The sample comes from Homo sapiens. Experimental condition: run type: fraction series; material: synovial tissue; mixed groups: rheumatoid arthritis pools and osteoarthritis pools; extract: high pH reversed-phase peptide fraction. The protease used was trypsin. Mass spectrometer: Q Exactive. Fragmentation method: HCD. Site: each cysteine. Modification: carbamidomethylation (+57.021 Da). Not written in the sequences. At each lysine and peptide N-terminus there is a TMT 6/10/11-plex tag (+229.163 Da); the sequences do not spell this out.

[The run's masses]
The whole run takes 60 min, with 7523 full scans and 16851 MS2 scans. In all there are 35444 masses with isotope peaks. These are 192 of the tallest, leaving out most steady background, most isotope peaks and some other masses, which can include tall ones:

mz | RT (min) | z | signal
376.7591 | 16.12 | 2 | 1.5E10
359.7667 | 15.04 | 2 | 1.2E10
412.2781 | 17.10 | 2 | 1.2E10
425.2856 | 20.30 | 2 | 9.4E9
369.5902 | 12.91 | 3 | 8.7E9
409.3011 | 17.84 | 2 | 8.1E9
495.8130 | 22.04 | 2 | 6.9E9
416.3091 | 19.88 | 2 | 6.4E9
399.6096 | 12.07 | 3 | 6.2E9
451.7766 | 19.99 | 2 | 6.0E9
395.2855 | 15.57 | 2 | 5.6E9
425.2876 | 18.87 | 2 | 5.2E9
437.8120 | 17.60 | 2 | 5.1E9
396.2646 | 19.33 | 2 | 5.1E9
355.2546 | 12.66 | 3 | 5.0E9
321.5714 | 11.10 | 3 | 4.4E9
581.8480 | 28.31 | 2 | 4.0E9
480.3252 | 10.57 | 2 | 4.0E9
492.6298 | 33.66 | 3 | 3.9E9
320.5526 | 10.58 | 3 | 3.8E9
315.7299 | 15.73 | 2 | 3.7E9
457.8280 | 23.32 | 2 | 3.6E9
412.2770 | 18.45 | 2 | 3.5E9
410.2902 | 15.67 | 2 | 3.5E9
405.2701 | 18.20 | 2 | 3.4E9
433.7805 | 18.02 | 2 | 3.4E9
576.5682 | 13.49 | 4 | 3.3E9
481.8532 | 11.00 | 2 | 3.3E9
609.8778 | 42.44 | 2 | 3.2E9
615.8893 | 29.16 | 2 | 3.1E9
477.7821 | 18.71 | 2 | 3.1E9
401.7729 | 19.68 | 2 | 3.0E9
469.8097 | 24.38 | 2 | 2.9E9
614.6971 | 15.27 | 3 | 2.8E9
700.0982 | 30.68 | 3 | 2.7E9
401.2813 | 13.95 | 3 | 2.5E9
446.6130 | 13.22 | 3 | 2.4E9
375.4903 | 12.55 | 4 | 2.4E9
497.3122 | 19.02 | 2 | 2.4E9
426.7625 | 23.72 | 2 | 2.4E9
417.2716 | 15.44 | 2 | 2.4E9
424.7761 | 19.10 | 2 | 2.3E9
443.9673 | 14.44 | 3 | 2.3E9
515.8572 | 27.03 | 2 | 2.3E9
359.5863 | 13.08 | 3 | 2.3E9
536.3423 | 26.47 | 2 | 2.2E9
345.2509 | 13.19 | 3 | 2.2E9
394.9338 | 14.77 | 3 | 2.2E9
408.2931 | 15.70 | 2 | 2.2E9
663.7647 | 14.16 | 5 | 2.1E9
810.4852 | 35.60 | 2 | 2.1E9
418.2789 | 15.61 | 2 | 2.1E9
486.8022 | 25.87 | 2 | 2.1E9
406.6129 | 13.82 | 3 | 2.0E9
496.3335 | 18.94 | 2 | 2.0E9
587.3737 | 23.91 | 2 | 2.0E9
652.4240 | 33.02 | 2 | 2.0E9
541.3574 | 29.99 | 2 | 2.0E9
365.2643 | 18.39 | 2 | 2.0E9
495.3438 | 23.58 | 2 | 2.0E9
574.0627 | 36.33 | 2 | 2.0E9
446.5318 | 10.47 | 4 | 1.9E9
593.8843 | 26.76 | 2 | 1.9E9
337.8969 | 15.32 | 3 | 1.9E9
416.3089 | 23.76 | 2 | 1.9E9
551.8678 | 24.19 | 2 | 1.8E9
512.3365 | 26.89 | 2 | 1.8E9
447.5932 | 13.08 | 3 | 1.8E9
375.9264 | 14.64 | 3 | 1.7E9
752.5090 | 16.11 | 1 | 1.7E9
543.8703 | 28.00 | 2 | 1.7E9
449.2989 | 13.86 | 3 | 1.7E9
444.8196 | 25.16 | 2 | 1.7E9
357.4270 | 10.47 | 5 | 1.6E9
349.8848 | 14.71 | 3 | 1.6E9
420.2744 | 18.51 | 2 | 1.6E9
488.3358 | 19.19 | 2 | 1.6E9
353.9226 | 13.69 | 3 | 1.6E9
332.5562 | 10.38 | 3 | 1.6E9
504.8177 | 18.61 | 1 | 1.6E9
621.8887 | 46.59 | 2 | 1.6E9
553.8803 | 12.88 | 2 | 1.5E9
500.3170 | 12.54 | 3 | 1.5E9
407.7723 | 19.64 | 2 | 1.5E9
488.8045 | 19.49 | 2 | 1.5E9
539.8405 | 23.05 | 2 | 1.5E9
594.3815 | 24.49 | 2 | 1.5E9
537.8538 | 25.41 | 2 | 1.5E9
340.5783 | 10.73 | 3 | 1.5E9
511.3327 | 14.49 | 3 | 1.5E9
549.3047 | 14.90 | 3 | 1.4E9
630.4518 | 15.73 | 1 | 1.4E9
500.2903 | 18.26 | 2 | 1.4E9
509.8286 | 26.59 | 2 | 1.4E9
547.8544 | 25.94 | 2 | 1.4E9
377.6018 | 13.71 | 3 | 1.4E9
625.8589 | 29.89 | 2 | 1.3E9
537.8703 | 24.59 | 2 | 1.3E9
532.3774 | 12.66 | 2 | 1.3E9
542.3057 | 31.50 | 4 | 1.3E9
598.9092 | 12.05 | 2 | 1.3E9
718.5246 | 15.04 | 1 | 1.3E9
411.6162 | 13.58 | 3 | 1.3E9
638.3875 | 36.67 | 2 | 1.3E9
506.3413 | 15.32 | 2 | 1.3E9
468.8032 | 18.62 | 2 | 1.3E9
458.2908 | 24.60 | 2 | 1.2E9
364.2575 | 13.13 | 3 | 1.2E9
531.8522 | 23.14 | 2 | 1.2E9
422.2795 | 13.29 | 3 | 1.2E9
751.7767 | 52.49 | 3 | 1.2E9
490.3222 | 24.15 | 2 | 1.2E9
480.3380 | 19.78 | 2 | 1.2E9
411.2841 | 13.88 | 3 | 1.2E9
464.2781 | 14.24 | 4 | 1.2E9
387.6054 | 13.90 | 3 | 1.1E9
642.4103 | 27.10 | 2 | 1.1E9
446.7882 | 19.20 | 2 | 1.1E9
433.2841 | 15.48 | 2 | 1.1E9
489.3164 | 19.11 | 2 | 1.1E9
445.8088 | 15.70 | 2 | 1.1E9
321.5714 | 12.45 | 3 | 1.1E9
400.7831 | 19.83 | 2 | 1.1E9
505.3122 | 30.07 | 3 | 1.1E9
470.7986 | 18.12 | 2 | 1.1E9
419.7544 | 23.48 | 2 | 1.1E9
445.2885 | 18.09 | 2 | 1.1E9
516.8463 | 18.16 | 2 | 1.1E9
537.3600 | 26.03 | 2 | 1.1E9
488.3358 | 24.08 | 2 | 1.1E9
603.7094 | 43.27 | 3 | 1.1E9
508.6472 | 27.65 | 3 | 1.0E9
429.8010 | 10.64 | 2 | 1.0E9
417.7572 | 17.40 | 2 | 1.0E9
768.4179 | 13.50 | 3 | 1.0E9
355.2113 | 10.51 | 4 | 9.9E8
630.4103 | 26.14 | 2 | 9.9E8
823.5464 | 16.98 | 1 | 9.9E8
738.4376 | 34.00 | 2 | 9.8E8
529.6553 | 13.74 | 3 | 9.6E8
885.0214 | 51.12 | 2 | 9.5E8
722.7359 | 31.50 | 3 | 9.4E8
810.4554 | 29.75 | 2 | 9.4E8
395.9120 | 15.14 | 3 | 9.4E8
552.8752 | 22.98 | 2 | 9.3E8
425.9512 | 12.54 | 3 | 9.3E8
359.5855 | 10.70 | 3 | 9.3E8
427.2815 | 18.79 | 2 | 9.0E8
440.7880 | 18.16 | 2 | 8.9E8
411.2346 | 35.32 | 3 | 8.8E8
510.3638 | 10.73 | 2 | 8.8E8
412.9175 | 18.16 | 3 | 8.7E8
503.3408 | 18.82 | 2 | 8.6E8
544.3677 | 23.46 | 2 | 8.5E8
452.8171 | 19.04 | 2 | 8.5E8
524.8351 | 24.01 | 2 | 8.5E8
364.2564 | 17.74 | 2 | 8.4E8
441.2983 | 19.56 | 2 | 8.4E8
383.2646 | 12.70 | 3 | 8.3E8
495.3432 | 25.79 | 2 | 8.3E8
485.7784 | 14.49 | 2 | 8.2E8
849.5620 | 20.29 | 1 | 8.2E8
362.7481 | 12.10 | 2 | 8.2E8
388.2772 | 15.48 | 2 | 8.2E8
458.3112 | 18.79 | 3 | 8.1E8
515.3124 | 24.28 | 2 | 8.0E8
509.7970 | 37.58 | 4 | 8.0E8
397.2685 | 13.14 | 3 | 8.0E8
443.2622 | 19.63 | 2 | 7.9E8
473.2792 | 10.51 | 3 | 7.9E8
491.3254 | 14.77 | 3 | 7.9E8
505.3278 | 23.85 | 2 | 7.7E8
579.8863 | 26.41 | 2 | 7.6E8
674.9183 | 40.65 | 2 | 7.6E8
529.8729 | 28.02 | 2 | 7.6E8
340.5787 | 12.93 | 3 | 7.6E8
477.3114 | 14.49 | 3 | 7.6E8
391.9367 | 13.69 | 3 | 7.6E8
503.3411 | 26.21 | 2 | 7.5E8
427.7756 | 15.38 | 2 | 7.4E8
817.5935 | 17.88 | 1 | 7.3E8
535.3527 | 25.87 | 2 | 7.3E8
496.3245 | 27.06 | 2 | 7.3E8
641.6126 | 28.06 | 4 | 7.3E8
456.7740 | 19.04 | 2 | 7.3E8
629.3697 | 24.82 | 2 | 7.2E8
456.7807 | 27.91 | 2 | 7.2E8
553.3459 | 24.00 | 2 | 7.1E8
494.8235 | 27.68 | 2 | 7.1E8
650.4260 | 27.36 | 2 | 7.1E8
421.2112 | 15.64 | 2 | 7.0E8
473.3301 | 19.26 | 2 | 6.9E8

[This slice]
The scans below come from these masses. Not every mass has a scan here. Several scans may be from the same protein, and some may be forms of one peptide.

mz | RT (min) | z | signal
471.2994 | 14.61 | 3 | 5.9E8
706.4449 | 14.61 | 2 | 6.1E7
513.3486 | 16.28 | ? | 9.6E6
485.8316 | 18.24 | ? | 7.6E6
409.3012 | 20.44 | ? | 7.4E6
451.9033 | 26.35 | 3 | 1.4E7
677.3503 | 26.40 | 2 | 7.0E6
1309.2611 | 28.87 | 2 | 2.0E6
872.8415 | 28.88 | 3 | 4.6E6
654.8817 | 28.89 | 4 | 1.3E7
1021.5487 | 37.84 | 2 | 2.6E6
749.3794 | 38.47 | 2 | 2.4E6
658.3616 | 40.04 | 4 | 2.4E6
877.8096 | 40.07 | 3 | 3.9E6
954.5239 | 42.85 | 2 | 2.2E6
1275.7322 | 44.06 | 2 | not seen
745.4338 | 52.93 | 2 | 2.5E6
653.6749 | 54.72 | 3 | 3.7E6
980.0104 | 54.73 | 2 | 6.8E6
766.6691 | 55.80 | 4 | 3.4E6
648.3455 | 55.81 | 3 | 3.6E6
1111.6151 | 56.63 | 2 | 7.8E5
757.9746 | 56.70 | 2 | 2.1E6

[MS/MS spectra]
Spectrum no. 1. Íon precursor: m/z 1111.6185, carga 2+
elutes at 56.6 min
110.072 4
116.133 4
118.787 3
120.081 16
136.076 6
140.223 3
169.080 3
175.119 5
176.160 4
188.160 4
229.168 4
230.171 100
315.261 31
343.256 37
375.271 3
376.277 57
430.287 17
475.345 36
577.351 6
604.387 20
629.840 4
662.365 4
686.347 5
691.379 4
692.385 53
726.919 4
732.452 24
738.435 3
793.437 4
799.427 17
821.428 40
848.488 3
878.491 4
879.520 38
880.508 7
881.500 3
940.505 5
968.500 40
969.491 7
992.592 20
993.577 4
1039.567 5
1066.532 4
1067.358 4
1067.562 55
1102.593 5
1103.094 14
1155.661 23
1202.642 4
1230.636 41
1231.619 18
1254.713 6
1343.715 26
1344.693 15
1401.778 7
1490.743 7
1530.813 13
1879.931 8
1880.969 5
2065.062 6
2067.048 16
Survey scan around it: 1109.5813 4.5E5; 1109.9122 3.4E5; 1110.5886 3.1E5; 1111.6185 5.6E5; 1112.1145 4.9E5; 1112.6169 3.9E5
Annotated peaks: {"y1 +K": 376.277, "y2 +V": 475.345, "y3 +E": 604.387, "y4 +Q": 732.452, "y5 +F": 879.520, "y6 +I": 992.592, "y7 +Y": 1155.661, "y8 +V": 1254.713, "y9 +F": 1401.778, "y10 +E": 1530.813, "y13 +SFD": 1879.931, "y13++": 940.505, "b1 +I": 343.256, "b2 +S": 430.287, "b3 +F": 577.351, "b4 +D": 692.385, "b5 +E": 821.428, "b6 +F": 968.500, "b7 +V": 1067.562, "b8 +Y": 1230.636, "b9 +I": 1343.715, "a1": 315.261, "a7": 1039.567, "precursor-H2O++": 1102.593, "precursor-NH3++": 1103.094, "imm F": 120.081, "imm Y": 136.076, "intact tag": 230.171}
ID: ISFDEFVYIFQEVK (0.99)

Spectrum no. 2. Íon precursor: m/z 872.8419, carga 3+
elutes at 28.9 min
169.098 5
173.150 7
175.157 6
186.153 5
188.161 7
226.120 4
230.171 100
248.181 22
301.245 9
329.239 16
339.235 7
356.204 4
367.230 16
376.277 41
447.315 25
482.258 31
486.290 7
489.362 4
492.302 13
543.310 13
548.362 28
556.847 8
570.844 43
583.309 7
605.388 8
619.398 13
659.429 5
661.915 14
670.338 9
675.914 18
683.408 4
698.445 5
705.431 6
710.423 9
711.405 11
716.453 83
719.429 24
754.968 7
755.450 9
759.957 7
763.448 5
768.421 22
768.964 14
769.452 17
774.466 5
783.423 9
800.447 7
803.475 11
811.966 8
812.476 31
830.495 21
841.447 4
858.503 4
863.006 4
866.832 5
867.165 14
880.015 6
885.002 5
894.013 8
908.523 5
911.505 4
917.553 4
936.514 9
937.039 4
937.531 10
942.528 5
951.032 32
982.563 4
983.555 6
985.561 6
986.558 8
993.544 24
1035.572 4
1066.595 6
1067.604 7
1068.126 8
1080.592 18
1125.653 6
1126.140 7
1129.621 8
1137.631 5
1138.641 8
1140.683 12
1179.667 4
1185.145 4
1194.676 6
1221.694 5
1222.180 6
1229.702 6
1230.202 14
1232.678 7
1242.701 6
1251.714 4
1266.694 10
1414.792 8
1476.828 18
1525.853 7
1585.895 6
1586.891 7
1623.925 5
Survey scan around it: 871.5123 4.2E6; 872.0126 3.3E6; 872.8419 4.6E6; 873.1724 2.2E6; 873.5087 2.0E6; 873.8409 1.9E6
Annotated peaks: {"y1 +K": 376.277, "y2 +A": 447.315, "y3 +T": 548.362, "y4 +A": 619.398, "y5 +P": 716.453, "y6 +N": 830.495, "y8 +SY": 1080.592, "y9 +V": 1179.667, "y10 +S": 1266.694, "y12 +PI": 1476.828, "y13++ +K": 917.553, "y16++ +TSL": 1068.126, "y17++ +D": 1125.653, "b1 +H": 367.230, "b2 +D": 482.258, "b3 +T": 583.309, "b4 +S": 670.338, "b5 +L": 783.423, "b6 +K": 1140.683, "b6++": 570.844, "b8++ +PI": 675.914, "b9++ +S": 719.429, "b10++ +V": 768.964, "b11++ +S": 812.476, "b12++ +Y": 894.013, "b13++ +N": 951.032, "y5-H2O": 698.445, "b9-H2O++": 710.423, "b10-H2O++": 759.957, "b11-H2O++": 803.475, "b12-H2O++": 885.002, "b13-NH3++": 942.528, "a1": 339.235, "precursor-H2O+++": 866.832, "precursor-NH3+++": 867.165, "internal-PA": 169.098, "internal-TSLK": 659.429, "intact tag": 230.171}
ID: HDTSLKPISVSYNPATAK (0.99)

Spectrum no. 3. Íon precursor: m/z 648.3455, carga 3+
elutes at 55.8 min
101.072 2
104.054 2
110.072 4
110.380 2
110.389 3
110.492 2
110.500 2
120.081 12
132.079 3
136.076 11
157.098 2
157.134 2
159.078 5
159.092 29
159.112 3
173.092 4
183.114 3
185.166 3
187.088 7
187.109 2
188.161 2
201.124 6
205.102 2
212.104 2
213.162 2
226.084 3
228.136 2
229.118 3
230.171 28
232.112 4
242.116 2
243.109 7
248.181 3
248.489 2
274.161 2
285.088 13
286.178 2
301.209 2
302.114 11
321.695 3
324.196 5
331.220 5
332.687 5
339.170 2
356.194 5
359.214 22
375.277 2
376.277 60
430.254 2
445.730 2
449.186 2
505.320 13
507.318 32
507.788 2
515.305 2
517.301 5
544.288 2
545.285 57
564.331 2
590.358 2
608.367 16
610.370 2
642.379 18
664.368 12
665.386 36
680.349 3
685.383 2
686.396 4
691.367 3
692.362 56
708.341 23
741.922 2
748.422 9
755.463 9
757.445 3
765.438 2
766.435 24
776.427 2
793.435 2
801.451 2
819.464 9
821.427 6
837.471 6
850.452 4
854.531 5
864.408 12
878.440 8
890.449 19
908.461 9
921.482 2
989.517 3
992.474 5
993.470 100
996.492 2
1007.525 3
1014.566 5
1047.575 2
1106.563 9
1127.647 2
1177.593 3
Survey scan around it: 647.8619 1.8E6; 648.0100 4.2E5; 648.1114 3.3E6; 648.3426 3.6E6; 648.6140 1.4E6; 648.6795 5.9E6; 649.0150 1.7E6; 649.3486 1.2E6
Annotated peaks: {"y1 +K": 376.277, "y2 +M": 507.318, "y3 +T": 608.367, "y4 +G": 665.386, "y5 +T": 766.435, "y6 +A": 837.471, "b1 +E": 359.214, "b3 +WF": 692.362, "b4 +W": 878.440, "b5 +D": 993.470, "b6 +L": 1106.563, "b7 +A": 1177.593, "y3-H2O": 590.358, "y4-H2O++": 324.196, "y5-H2O": 748.422, "y6-H2O": 819.464, "y8-H2O": 1047.575, "a1": 331.220, "a2": 517.301, "a3": 664.368, "a4": 850.452, "internal-TG": 159.078, "internal-AT": 173.092, "internal-DL-CO": 201.124, "internal-DL": 229.118, "internal-LAT": 286.178, "internal-WD": 302.114, "internal-FWD": 449.186, "imm M": 104.054, "imm F": 120.081, "imm W": 159.092, "intact tag": 230.171}
ID: EWFWDLATGTMK (0.99)

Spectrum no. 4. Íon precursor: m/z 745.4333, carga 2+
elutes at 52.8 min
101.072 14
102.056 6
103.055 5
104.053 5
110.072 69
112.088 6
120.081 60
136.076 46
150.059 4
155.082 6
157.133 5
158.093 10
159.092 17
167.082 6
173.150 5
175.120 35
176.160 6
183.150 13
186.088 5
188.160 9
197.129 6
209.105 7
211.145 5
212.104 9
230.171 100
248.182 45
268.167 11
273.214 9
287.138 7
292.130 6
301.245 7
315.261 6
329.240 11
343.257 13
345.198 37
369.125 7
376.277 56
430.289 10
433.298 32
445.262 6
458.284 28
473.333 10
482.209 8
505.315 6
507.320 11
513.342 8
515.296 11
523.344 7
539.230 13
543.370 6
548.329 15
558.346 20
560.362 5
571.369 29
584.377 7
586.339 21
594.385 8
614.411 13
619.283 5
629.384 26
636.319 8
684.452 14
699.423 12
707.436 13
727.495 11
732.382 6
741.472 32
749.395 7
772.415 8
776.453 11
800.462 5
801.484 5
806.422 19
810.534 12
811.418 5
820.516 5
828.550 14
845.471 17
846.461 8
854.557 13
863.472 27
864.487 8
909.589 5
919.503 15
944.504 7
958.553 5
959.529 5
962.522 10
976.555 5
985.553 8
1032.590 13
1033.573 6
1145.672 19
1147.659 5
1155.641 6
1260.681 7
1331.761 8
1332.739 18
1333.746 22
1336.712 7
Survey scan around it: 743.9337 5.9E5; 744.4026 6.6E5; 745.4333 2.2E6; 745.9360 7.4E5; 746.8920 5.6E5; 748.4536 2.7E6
Annotated peaks: {"y1 +R": 175.120, "y5": 636.319, "y6 +I": 749.395, "y7 +G": 806.422, "y8 +I": 919.503, "y9 +L": 1032.590, "y10 +L": 1145.672, "b1 +D": 345.198, "b2 +L": 458.284, "b3 +L": 571.369, "b4 +I": 684.452, "b5 +G": 741.472, "b6 +I": 854.557, "y1-NH3": 158.093, "y2-NH3": 287.138, "y5-NH3": 619.283, "a2": 430.289, "a3": 543.370, "imm Q": 101.072, "imm E": 102.056, "imm R-NH3": 112.088, "imm F": 120.081, "intact tag": 230.171}
ID: DLLIGIFGQER (0.99)

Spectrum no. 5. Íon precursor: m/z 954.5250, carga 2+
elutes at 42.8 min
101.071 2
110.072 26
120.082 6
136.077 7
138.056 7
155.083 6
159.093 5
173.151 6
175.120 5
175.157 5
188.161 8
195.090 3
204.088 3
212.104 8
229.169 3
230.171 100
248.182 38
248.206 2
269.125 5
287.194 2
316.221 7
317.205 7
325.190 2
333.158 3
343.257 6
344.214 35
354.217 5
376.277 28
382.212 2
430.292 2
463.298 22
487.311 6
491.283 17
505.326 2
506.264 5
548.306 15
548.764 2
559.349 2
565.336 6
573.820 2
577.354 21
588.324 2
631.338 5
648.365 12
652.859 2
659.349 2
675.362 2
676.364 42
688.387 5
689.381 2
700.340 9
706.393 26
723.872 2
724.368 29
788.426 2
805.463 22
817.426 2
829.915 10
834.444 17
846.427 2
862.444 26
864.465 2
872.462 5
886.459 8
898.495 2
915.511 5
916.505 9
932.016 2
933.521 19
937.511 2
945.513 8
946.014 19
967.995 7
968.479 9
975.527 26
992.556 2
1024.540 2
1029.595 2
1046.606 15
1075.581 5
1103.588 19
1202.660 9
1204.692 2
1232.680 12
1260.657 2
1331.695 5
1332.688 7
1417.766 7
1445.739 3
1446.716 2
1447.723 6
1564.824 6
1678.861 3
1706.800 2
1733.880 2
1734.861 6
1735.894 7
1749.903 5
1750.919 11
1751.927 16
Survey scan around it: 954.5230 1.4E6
Annotated peaks: {"y1 +K": 376.277, "y3 +NS": 577.354, "y4 +E": 706.393, "y5 +V": 805.463, "y6 +Q": 933.521, "y7 +L": 1046.606, "y8 +W": 1232.680, "y10 +GQ": 1417.766, "y11 +F": 1564.824, "b1 +N": 344.214, "b2 +F": 491.283, "b3 +G": 548.306, "b4 +Q": 676.364, "b5 +W": 862.444, "b6 +L": 975.527, "b7 +Q": 1103.588, "b8 +V": 1202.660, "b9 +E": 1331.695, "b10 +N": 1445.739, "y4-H2O": 688.387, "y6-H2O": 915.511, "a1": 316.221, "a4": 648.365, "a5": 834.444, "precursor-H2O++": 945.513, "precursor-NH3++": 946.014, "internal-FGQ": 333.158, "imm Q": 101.071, "imm F": 120.082, "imm W": 159.093, "intact tag": 230.171, "b9 iso1": 1332.688}
ID: NFGQWLQVENSK (0.99)

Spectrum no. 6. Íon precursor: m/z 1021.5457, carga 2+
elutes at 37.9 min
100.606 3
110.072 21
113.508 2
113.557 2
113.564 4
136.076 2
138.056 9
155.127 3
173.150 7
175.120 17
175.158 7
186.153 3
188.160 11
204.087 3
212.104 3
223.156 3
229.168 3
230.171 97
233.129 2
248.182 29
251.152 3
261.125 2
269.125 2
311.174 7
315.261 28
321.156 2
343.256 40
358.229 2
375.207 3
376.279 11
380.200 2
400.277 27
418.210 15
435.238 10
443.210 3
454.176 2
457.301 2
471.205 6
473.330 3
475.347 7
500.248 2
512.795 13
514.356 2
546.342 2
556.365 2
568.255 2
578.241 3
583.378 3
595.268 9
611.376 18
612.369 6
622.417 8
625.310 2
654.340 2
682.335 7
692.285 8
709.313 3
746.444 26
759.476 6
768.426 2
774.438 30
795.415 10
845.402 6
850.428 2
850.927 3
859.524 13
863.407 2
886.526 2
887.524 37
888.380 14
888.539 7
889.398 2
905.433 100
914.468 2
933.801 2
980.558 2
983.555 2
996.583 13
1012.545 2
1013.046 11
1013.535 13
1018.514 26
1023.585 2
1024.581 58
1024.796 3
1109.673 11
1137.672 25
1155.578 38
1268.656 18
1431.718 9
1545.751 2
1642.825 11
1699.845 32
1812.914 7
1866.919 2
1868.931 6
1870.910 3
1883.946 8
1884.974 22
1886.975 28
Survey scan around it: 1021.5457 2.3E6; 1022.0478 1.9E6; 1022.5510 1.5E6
Annotated peaks: {"y1 +R": 175.120, "y3 +PY": 435.238, "y4 +C": 595.268, "y5 +N": 709.313, "y7 +PV": 905.433, "y8 +I": 1018.514, "y9 +H": 1155.578, "y10 +L": 1268.656, "y11 +Y": 1431.718, "y13 +PN": 1642.825, "y14 +G": 1699.845, "y14++": 850.428, "b1 +L": 343.256, "b2 +G": 400.277, "b4 +PN": 611.376, "b5 +Y": 774.438, "b6 +L": 887.524, "b7 +H": 1024.581, "b7++": 512.795, "b8 +I": 1137.672, "y2-NH3": 321.156, "y3-NH3": 418.210, "y4-NH3": 578.241, "y5-NH3": 692.285, "a1": 315.261, "a4": 583.378, "a5": 746.444, "a6": 859.524, "a7": 996.583, "a8": 1109.673, "precursor-H2O++": 1012.545, "precursor-NH3++": 1013.046, "internal-PN": 212.104, "internal-LH-CO": 223.156, "internal-PY-CO": 233.129, "internal-LH": 251.152, "internal-PY": 261.125, "internal-GPN": 269.125, "internal-PVN": 311.174, "internal-PVNC": 471.205, "internal-PVNCP": 568.255, "internal-PNYLH": 625.310, "imm H": 110.072, "imm Y": 136.076, "intact tag": 230.171, "y14++ iso1": 850.927}
ID: LGPNYLHIPVNCPYR (0.99)

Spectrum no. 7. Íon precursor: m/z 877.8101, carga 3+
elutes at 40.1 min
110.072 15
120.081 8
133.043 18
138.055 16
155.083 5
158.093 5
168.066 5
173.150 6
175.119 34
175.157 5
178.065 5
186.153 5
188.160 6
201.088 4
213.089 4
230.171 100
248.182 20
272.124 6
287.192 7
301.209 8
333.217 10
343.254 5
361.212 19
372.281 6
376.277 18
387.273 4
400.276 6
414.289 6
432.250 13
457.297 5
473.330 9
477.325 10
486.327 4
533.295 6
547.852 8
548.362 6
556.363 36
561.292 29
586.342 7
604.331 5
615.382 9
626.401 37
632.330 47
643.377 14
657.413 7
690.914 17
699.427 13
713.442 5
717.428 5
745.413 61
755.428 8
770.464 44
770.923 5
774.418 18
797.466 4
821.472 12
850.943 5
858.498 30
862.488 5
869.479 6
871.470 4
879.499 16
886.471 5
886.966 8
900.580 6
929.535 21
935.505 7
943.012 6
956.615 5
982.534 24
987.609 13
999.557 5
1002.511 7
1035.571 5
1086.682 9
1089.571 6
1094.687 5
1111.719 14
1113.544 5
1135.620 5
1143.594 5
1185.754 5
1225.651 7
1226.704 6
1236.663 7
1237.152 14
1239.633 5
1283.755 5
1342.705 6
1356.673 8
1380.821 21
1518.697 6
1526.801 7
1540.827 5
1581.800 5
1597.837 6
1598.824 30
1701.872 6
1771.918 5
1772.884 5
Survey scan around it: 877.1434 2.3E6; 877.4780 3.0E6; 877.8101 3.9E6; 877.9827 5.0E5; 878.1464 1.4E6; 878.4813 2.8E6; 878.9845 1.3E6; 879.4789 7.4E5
Annotated peaks: {"y1 +R": 175.119, "y6": 626.401, "y8 +QK": 1111.719, "y8++": 556.363, "y11 +PGD": 1380.821, "y11++": 690.914, "y12++ +C": 770.923, "y13++ +C": 850.943, "y14 +A": 1771.918, "y14++": 886.471, "y15++ +L": 943.012, "y16++ +L": 999.557, "b1 +M": 361.212, "b2 +A": 432.250, "b3 +E": 561.292, "b4 +A": 632.330, "b5 +L": 745.413, "b6 +L": 858.498, "b7 +A": 929.535, "b8 +C": 1089.571, "b12": 1518.697, "b14++ +QK": 1002.511, "y1-NH3": 158.093, "y8-NH3": 1094.687, "y8-NH3++": 547.852, "a1": 333.217, "a3": 533.295, "a4": 604.331, "precursor-NH3+++": 871.470, "internal-PG": 155.083, "internal-AE": 201.088, "internal-AEA": 272.124, "internal-QK": 486.327, "internal-PGDQK": 755.428, "imm C(cam)": 133.043, "intact tag": 230.171, "y14++ iso1": 886.966}
ID: MAEALLACCPGDQKPGILAR selected as M+2 (0.99)

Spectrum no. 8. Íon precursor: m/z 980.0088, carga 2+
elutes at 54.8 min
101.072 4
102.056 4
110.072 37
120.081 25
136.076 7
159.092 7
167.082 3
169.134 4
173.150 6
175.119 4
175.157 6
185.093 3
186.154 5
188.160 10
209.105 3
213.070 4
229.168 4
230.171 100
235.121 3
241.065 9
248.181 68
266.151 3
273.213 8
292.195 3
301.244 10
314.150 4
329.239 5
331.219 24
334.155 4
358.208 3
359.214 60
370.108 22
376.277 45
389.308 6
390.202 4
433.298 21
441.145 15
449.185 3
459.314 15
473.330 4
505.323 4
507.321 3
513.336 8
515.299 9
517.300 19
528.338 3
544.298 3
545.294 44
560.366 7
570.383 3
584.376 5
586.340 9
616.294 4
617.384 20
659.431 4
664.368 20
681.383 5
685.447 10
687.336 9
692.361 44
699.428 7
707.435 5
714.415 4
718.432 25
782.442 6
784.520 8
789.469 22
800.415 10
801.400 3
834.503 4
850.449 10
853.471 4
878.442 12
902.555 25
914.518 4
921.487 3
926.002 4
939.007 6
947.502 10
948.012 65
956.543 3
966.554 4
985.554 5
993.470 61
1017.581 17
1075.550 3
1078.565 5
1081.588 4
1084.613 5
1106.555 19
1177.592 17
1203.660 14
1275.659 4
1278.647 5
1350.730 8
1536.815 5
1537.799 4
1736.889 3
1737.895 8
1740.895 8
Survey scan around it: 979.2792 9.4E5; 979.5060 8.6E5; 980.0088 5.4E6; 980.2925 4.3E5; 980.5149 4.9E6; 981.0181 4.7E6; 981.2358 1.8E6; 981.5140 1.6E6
Compared with scan 3, the neutral mass is about 15.99 Da heavier. Recurring here: scan 3's b1, b3, b4, b5, b6, b7 and y1. Shifted by that mass: scan 3's y4 to 681.383, y6 to 853.471.
Annotated peaks: {"y1 +K": 376.277, "y4 +GTM(+15.99)": 681.383, "y6 +AT": 853.471, "y7 +L": 966.554, "y8 +D": 1081.588, "b1 +E": 359.214, "b2 +W": 545.294, "b3 +F": 692.361, "b4 +W": 878.442, "b5 +D": 993.470, "b6 +L": 1106.555, "b7 +A": 1177.592, "b8 +T": 1278.647, "y2-CH4SO": 459.314, "y3-CH4SO": 560.366, "y4-CH4SO": 617.384, "y5-CH4SO": 718.432, "y6-CH4SO": 789.469, "y7-CH4SO": 902.555, "y8-CH4SO": 1017.581, "y9-CH4SO": 1203.660, "y10-CH4SO": 1350.730, "y11-CH4SO": 1536.815, "a1": 331.219, "a2": 517.300, "a3": 664.368, "a4": 850.449, "a6": 1078.565, "precursor-CH4SO++": 948.012, "internal-FWD": 449.185, "imm E": 102.056, "imm F": 120.081, "imm W": 159.092, "intact tag": 230.171}
ID: EWFWDLATGTM(+15.99)K (0.99)

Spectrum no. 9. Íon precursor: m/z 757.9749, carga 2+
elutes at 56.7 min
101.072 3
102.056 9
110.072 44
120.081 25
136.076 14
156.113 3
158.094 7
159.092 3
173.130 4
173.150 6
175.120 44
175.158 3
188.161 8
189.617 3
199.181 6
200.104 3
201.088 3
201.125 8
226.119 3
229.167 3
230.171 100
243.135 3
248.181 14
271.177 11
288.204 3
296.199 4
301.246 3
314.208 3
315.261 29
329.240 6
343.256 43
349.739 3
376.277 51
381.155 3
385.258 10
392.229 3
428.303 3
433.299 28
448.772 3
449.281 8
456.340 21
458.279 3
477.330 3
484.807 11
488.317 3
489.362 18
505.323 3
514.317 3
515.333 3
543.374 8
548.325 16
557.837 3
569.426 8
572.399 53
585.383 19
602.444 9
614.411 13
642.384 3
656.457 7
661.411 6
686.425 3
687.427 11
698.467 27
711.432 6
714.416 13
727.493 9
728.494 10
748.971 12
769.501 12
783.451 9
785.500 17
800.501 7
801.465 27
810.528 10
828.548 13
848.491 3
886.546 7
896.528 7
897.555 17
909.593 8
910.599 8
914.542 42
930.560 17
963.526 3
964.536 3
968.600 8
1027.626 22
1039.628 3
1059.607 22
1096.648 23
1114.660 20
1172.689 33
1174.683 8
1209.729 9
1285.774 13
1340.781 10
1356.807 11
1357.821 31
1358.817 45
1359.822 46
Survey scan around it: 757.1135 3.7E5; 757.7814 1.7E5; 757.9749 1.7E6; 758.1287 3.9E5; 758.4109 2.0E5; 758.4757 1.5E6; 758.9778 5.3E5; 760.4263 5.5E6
Annotated peaks: {"y1 +R": 175.120, "y2 +I": 288.204, "y4 +SL": 488.317, "y8": 930.560, "y9 +E": 1059.607, "y10 +L": 1172.689, "b1 +L": 343.256, "b2 +L": 456.340, "b3 +E": 585.383, "b5 +ES": 801.465, "b6 +L": 914.542, "b7 +L": 1027.626, "b8 +S": 1114.660, "y1-NH3": 158.094, "y2-NH3": 271.177, "b5-H2O": 783.451, "b6-H2O": 896.528, "b8-H2O": 1096.648, "b9-H2O": 1209.729, "a1": 315.261, "a6": 886.546, "precursor-H2O++": 748.971, "internal-SLL-H2O": 296.199, "internal-SLL": 314.208, "imm E": 102.056, "intact tag": 230.171}
ID: LLEESLLSLIR (0.99)

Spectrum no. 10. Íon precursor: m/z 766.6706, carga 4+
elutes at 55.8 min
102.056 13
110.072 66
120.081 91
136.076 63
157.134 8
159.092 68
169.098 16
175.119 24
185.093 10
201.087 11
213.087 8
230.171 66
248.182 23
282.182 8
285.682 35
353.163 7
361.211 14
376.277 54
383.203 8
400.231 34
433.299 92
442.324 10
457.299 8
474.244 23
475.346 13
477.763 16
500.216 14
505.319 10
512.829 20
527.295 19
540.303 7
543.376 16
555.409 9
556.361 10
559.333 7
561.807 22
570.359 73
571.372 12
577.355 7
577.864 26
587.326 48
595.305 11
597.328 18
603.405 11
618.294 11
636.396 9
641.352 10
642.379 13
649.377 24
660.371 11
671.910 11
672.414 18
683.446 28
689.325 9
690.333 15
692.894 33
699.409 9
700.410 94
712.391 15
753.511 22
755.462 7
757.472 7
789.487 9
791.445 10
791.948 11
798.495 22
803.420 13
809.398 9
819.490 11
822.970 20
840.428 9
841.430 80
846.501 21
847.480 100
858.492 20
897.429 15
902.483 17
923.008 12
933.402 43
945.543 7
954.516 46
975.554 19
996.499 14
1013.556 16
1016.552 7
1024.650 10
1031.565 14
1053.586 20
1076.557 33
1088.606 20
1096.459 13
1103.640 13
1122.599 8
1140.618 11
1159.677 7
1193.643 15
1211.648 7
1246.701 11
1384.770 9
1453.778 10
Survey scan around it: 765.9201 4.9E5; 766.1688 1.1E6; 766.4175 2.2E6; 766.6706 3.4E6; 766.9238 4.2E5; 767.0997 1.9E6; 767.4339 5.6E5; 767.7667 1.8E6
Annotated peaks: {"y1 +R": 175.119, "y4 +PGA": 400.231, "y8": 1024.650, "y8++": 512.829, "y9++ +E": 577.355, "y11++ +GS": 649.377, "y12 +S": 1384.770, "y12++": 692.894, "y14++ +LF": 822.970, "y15++ +A": 858.492, "y16++ +E": 923.008, "b2 +DE": 474.244, "b3 +L": 587.326, "b4 +L": 700.410, "b5 +F": 847.480, "b7 +PS": 1031.565, "y4-NH3": 383.203, "b7-H2O": 1013.556, "a3": 559.333, "a4": 672.414, "a5": 819.490, "internal-PSWE": 500.216, "imm E": 102.056, "imm F": 120.081, "imm W": 159.092, "intact tag": 230.171}
ID: DELLFPSWEALFSGSEGPLKPGAR selected as M+2 (0.99)

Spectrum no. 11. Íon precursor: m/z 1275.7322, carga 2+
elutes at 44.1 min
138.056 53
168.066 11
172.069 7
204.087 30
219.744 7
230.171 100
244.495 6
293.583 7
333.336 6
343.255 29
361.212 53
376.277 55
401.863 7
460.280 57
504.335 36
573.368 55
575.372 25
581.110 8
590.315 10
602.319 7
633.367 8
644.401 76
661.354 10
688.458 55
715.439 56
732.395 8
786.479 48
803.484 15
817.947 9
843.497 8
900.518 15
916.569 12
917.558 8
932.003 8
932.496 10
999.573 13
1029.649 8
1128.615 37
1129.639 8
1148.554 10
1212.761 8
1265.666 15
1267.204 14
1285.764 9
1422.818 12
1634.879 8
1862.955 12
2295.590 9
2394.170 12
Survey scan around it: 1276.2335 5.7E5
Annotated peaks: {"y1 +K": 376.277, "y2 +Q": 504.335, "y3 +A": 575.372, "y4 +L": 688.458, "y5 +D": 803.484, "y6 +L": 916.569, "y7 +L": 1029.649, "y9 +QQ": 1285.764, "y10 +H": 1422.818, "b1 +M": 361.212, "b2 +V": 460.280, "b3 +L": 573.368, "b4 +A": 644.401, "b5 +A": 715.439, "b6 +A": 786.479, "b7 +G": 843.497, "b8 +G": 900.518, "b9 +V": 999.573, "b10 +E": 1128.615, "b14": 1634.879, "b14++": 817.947, "b16++ +LD": 932.003, "precursor-NH3++": 1267.204, "intact tag": 230.171}
ID: MVLAAAGGVEHQQLLDLAQK (0.99)

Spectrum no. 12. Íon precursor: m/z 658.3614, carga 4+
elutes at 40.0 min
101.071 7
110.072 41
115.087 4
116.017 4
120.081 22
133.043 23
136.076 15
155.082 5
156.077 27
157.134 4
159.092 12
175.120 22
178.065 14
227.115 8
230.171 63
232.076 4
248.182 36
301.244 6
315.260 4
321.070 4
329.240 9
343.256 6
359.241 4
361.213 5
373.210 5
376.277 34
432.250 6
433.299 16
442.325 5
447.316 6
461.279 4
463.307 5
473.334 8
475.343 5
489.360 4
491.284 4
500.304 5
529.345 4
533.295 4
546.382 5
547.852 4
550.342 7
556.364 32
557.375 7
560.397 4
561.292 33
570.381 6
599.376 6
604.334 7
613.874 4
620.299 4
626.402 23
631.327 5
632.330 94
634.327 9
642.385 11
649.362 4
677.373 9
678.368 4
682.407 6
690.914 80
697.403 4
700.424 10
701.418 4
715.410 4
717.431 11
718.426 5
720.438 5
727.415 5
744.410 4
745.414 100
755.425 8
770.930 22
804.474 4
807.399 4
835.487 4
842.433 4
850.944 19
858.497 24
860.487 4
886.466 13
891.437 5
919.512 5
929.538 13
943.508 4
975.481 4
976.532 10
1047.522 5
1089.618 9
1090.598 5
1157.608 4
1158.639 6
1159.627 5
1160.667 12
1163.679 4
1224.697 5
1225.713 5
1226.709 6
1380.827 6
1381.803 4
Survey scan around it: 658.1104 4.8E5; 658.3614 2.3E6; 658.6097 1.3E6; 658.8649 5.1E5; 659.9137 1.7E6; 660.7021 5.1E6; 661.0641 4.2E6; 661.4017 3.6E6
Annotated peaks: {"y1 +R": 175.120, "y3 +LA": 359.241, "y5 +GI": 529.345, "y6 +P": 626.402, "y8++ +QK": 556.364, "y9++ +D": 613.874, "y10++ +G": 642.385, "y11 +P": 1380.827, "y11++": 690.914, "y12++ +C": 770.930, "y13++ +C": 850.944, "y14++ +A": 886.466, "b1 +M": 361.213, "b2 +A": 432.250, "b3 +E": 561.292, "b4 +A": 632.330, "b5 +L": 745.414, "b6 +L": 858.497, "b7 +A": 929.538, "y8-NH3++": 547.852, "y11-NH3++": 682.407, "y13-NH3++": 842.433, "a3": 533.295, "a4": 604.334, "internal-PG": 155.082, "internal-AC": 232.076, "internal-CC": 321.070, "internal-PGDQK": 755.425, "imm Q": 101.071, "imm C(cam)": 133.043, "intact tag": 230.171}
ID: MAEALLACCPGDQKPGILAR selected as M+1 (0.99)

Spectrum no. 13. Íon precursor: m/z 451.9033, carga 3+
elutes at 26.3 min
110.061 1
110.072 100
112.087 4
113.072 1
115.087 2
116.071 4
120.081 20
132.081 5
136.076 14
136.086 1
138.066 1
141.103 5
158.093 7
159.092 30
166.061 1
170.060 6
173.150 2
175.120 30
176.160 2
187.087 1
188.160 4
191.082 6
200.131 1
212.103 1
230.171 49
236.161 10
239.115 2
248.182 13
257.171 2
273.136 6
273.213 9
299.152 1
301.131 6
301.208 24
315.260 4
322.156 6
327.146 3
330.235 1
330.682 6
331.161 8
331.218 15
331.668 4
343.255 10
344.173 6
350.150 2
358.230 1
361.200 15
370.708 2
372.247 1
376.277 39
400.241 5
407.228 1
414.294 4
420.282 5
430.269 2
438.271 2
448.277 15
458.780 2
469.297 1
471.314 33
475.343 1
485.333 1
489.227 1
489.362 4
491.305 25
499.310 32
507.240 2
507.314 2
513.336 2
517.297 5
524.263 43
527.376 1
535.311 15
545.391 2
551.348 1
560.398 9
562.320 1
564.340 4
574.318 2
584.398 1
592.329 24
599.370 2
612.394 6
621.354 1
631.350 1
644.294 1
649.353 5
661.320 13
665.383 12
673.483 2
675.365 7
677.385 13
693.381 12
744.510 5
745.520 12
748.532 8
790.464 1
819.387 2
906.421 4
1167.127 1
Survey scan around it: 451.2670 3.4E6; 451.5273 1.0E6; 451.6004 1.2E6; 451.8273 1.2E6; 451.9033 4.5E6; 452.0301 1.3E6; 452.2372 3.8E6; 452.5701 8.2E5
Annotated peaks: {"y1 +R": 175.120, "y2 +W": 361.200, "y3 +Y": 524.263, "y4 +H": 661.320, "y4++": 331.161, "y6 +GT": 819.387, "y7 +S": 906.421, "b1 +A": 301.208, "b2 +F": 448.277, "b3 +S": 535.311, "b4 +G": 592.329, "b5 +T": 693.381, "y1-NH3": 158.093, "y2-NH3": 344.173, "y3-NH3": 507.240, "y4-NH3": 644.294, "b2-H2O": 430.269, "b3-H2O": 517.297, "b4-H2O": 574.318, "b5-H2O": 675.365, "a1": 273.213, "a2": 420.282, "a3": 507.314, "a4": 564.340, "a5": 665.383, "internal-TH": 239.115, "internal-HY-CO": 273.136, "internal-HY": 301.131, "internal-YW-CO": 322.156, "internal-YW": 350.150, "imm H": 110.072, "imm R-NH3": 112.087, "imm F": 120.081, "imm Y": 136.076, "imm W": 159.092, "intact tag": 230.171}
ID: AFSGTHYWR (0.99)

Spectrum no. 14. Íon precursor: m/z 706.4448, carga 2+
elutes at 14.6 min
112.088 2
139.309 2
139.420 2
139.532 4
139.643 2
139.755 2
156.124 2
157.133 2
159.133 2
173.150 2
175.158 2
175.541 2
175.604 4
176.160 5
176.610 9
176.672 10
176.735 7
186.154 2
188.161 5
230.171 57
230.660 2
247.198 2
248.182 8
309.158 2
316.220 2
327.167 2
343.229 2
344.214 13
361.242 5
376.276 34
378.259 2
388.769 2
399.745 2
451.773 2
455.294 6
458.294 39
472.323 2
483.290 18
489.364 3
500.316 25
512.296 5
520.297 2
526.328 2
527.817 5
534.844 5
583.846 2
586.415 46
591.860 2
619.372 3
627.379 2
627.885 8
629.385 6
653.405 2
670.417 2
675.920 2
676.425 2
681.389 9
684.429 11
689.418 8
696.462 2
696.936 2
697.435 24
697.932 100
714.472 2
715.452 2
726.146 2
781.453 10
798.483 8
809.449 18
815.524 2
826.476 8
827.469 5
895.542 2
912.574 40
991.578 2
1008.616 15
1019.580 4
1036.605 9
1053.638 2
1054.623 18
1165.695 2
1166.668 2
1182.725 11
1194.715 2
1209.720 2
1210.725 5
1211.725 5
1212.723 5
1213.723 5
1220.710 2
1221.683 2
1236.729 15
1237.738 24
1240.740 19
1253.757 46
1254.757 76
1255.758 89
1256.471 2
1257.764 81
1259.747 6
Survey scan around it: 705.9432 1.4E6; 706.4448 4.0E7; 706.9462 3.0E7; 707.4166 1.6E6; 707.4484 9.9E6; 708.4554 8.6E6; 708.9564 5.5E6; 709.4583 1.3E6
Annotated peaks: {"y1 +K": 376.276, "y2 +L": 489.364, "y3 +P": 586.415, "y4 +Q": 714.472, "y5 +T": 815.524, "y6 +P": 912.574, "y7++ +R": 534.844, "b1 +N": 344.214, "b2 +R": 500.316, "b5 +PTQ": 826.476, "b7 +PL": 1036.605, "y4-H2O": 696.462, "y6-NH3": 895.542, "y7-NH3++": 526.328, "b2-NH3": 483.290, "b4-NH3": 681.389, "b5-NH3": 809.449, "b7-NH3": 1019.580, "a1": 316.220, "a2": 472.323, "a5": 798.483, "a7": 1008.616, "precursor-H2O++": 697.435, "precursor-NH3++": 697.932, "internal-PTQ-H2O": 309.158, "internal-PTQ": 327.167, "imm R-NH3": 112.088, "intact tag": 230.171}
ID: NRPTQPLK (0.99)

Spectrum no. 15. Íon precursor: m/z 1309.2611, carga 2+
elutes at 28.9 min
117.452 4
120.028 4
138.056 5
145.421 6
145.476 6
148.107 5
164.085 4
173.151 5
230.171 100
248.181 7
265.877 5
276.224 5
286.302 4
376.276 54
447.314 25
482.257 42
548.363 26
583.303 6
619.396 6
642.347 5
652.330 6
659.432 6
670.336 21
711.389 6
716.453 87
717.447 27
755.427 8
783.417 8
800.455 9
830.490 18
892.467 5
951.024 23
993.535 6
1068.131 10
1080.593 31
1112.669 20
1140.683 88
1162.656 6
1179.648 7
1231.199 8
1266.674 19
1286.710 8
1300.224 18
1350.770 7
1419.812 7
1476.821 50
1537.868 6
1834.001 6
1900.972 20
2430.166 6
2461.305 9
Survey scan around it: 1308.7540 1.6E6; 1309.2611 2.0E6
Annotated peaks: {"y1 +K": 376.276, "y2 +A": 447.314, "y3 +T": 548.363, "y4 +A": 619.396, "y5 +P": 716.453, "y6 +N": 830.490, "y8 +SY": 1080.593, "y9 +V": 1179.648, "y10 +S": 1266.674, "y12 +PI": 1476.821, "y16++": 1068.131, "b2 +HD": 482.257, "b3 +T": 583.303, "b4 +S": 670.336, "b5 +L": 783.417, "b6 +K": 1140.683, "b13++": 951.024, "b4-H2O": 652.330, "b9-H2O": 1419.812, "a5": 755.427, "precursor-NH3++": 1300.224, "internal-TSLK": 659.432, "intact tag": 230.171}
ID: HDTSLKPISVSYNPATAK selected as M+1 (0.99)

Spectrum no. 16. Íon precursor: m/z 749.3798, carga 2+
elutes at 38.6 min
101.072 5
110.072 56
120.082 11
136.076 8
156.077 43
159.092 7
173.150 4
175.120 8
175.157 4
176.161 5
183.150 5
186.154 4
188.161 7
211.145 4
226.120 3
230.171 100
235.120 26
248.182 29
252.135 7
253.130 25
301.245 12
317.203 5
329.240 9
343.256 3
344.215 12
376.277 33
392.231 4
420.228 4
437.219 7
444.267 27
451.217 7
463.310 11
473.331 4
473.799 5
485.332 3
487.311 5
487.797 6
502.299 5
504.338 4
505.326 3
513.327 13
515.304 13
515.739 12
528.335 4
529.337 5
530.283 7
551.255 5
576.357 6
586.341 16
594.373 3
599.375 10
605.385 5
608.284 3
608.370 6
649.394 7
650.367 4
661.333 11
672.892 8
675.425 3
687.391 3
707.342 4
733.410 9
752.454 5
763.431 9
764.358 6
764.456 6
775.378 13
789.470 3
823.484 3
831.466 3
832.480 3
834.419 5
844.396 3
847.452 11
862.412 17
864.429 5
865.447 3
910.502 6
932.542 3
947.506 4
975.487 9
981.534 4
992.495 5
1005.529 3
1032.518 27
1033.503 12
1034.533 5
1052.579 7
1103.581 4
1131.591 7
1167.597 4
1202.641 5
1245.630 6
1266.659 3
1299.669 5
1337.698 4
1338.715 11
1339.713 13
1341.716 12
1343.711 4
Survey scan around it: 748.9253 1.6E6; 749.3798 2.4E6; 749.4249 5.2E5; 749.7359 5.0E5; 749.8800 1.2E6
Annotated peaks: {"y1 +H": 156.077, "y2 +P": 253.130, "b1 +N": 344.215, "b3 +WM": 661.333, "b4 +N": 775.378, "b5 +S": 862.412, "b6 +L": 975.487, "b7 +G": 1032.518, "b8 +V": 1131.591, "b9 +N": 1245.630, "y2-H2O": 235.120, "b5-H2O": 844.396, "a2": 502.299, "a5": 834.419, "a6": 947.506, "imm H": 110.072, "imm W": 159.092, "intact tag": 230.171}
ID: NWMNSLGVNPH (0.99)

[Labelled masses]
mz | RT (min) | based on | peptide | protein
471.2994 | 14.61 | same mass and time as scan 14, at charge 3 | NRPTQPLK | CA1
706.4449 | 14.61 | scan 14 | NRPTQPLK | CA1
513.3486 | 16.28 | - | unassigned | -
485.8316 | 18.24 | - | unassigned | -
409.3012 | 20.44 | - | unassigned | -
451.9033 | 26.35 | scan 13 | AFSGTHYWR | HPX
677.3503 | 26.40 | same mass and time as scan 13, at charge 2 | AFSGTHYWR | HPX
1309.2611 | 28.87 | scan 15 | HDTSLKPISVSYNPATAK selected as M+1 | CA1
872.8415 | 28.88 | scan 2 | HDTSLKPISVSYNPATAK | CA1
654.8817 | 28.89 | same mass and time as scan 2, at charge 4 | HDTSLKPISVSYNPATAK | CA1
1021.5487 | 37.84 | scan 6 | LGPNYLHIPVNCPYR | CAT
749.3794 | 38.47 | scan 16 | NWMNSLGVNPH | PLS3
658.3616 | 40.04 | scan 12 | MAEALLACCPGDQKPGILAR selected as M+1 | SYNE3
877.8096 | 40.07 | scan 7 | MAEALLACCPGDQKPGILAR selected as M+2 | SYNE3
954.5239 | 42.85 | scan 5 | NFGQWLQVENSK | SYNE3
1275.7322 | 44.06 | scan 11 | MVLAAAGGVEHQQLLDLAQK | UQCRC1
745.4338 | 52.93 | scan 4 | DLLIGIFGQER | SYNE3
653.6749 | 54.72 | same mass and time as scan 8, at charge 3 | EWFWDLATGTM(+15.99)K | HPX
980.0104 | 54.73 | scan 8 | EWFWDLATGTM(+15.99)K | HPX
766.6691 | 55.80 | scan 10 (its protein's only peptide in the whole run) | DELLFPSWEALFSGSEGPLKPGAR selected as M+2 | COL18A1 (rests on one peptide)
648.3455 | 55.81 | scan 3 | EWFWDLATGTMK | HPX
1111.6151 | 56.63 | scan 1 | ISFDEFVYIFQEVK | PLS3
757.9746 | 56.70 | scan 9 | LLEESLLSLIR | SYNE3

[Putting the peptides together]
- Scans 1 and 16: 2 peptides of Plastin-3 (PLS3, P13797). These scans cover residues 72-85 and 405-415 of its 630 residues.
- Scans 2, 14 and 15: 2 peptides of Carbonic anhydrase 1 (CA1, P00915). These scans cover residues 41-58 and 246-253 of its 261 residues.
- Scans 3, 8 and 13: 2 peptides of Hemopexin (HPX, P02790). These scans cover residues 167-178 and 276-284 of its 462 residues.
- Scans 4, 5, 7, 9 and 12: 4 peptides of Nesprin-3 (SYNE3, Q6ZMZ3). These scans cover residues 67-86, 504-514, 742-752 and 812-823 of its 975 residues.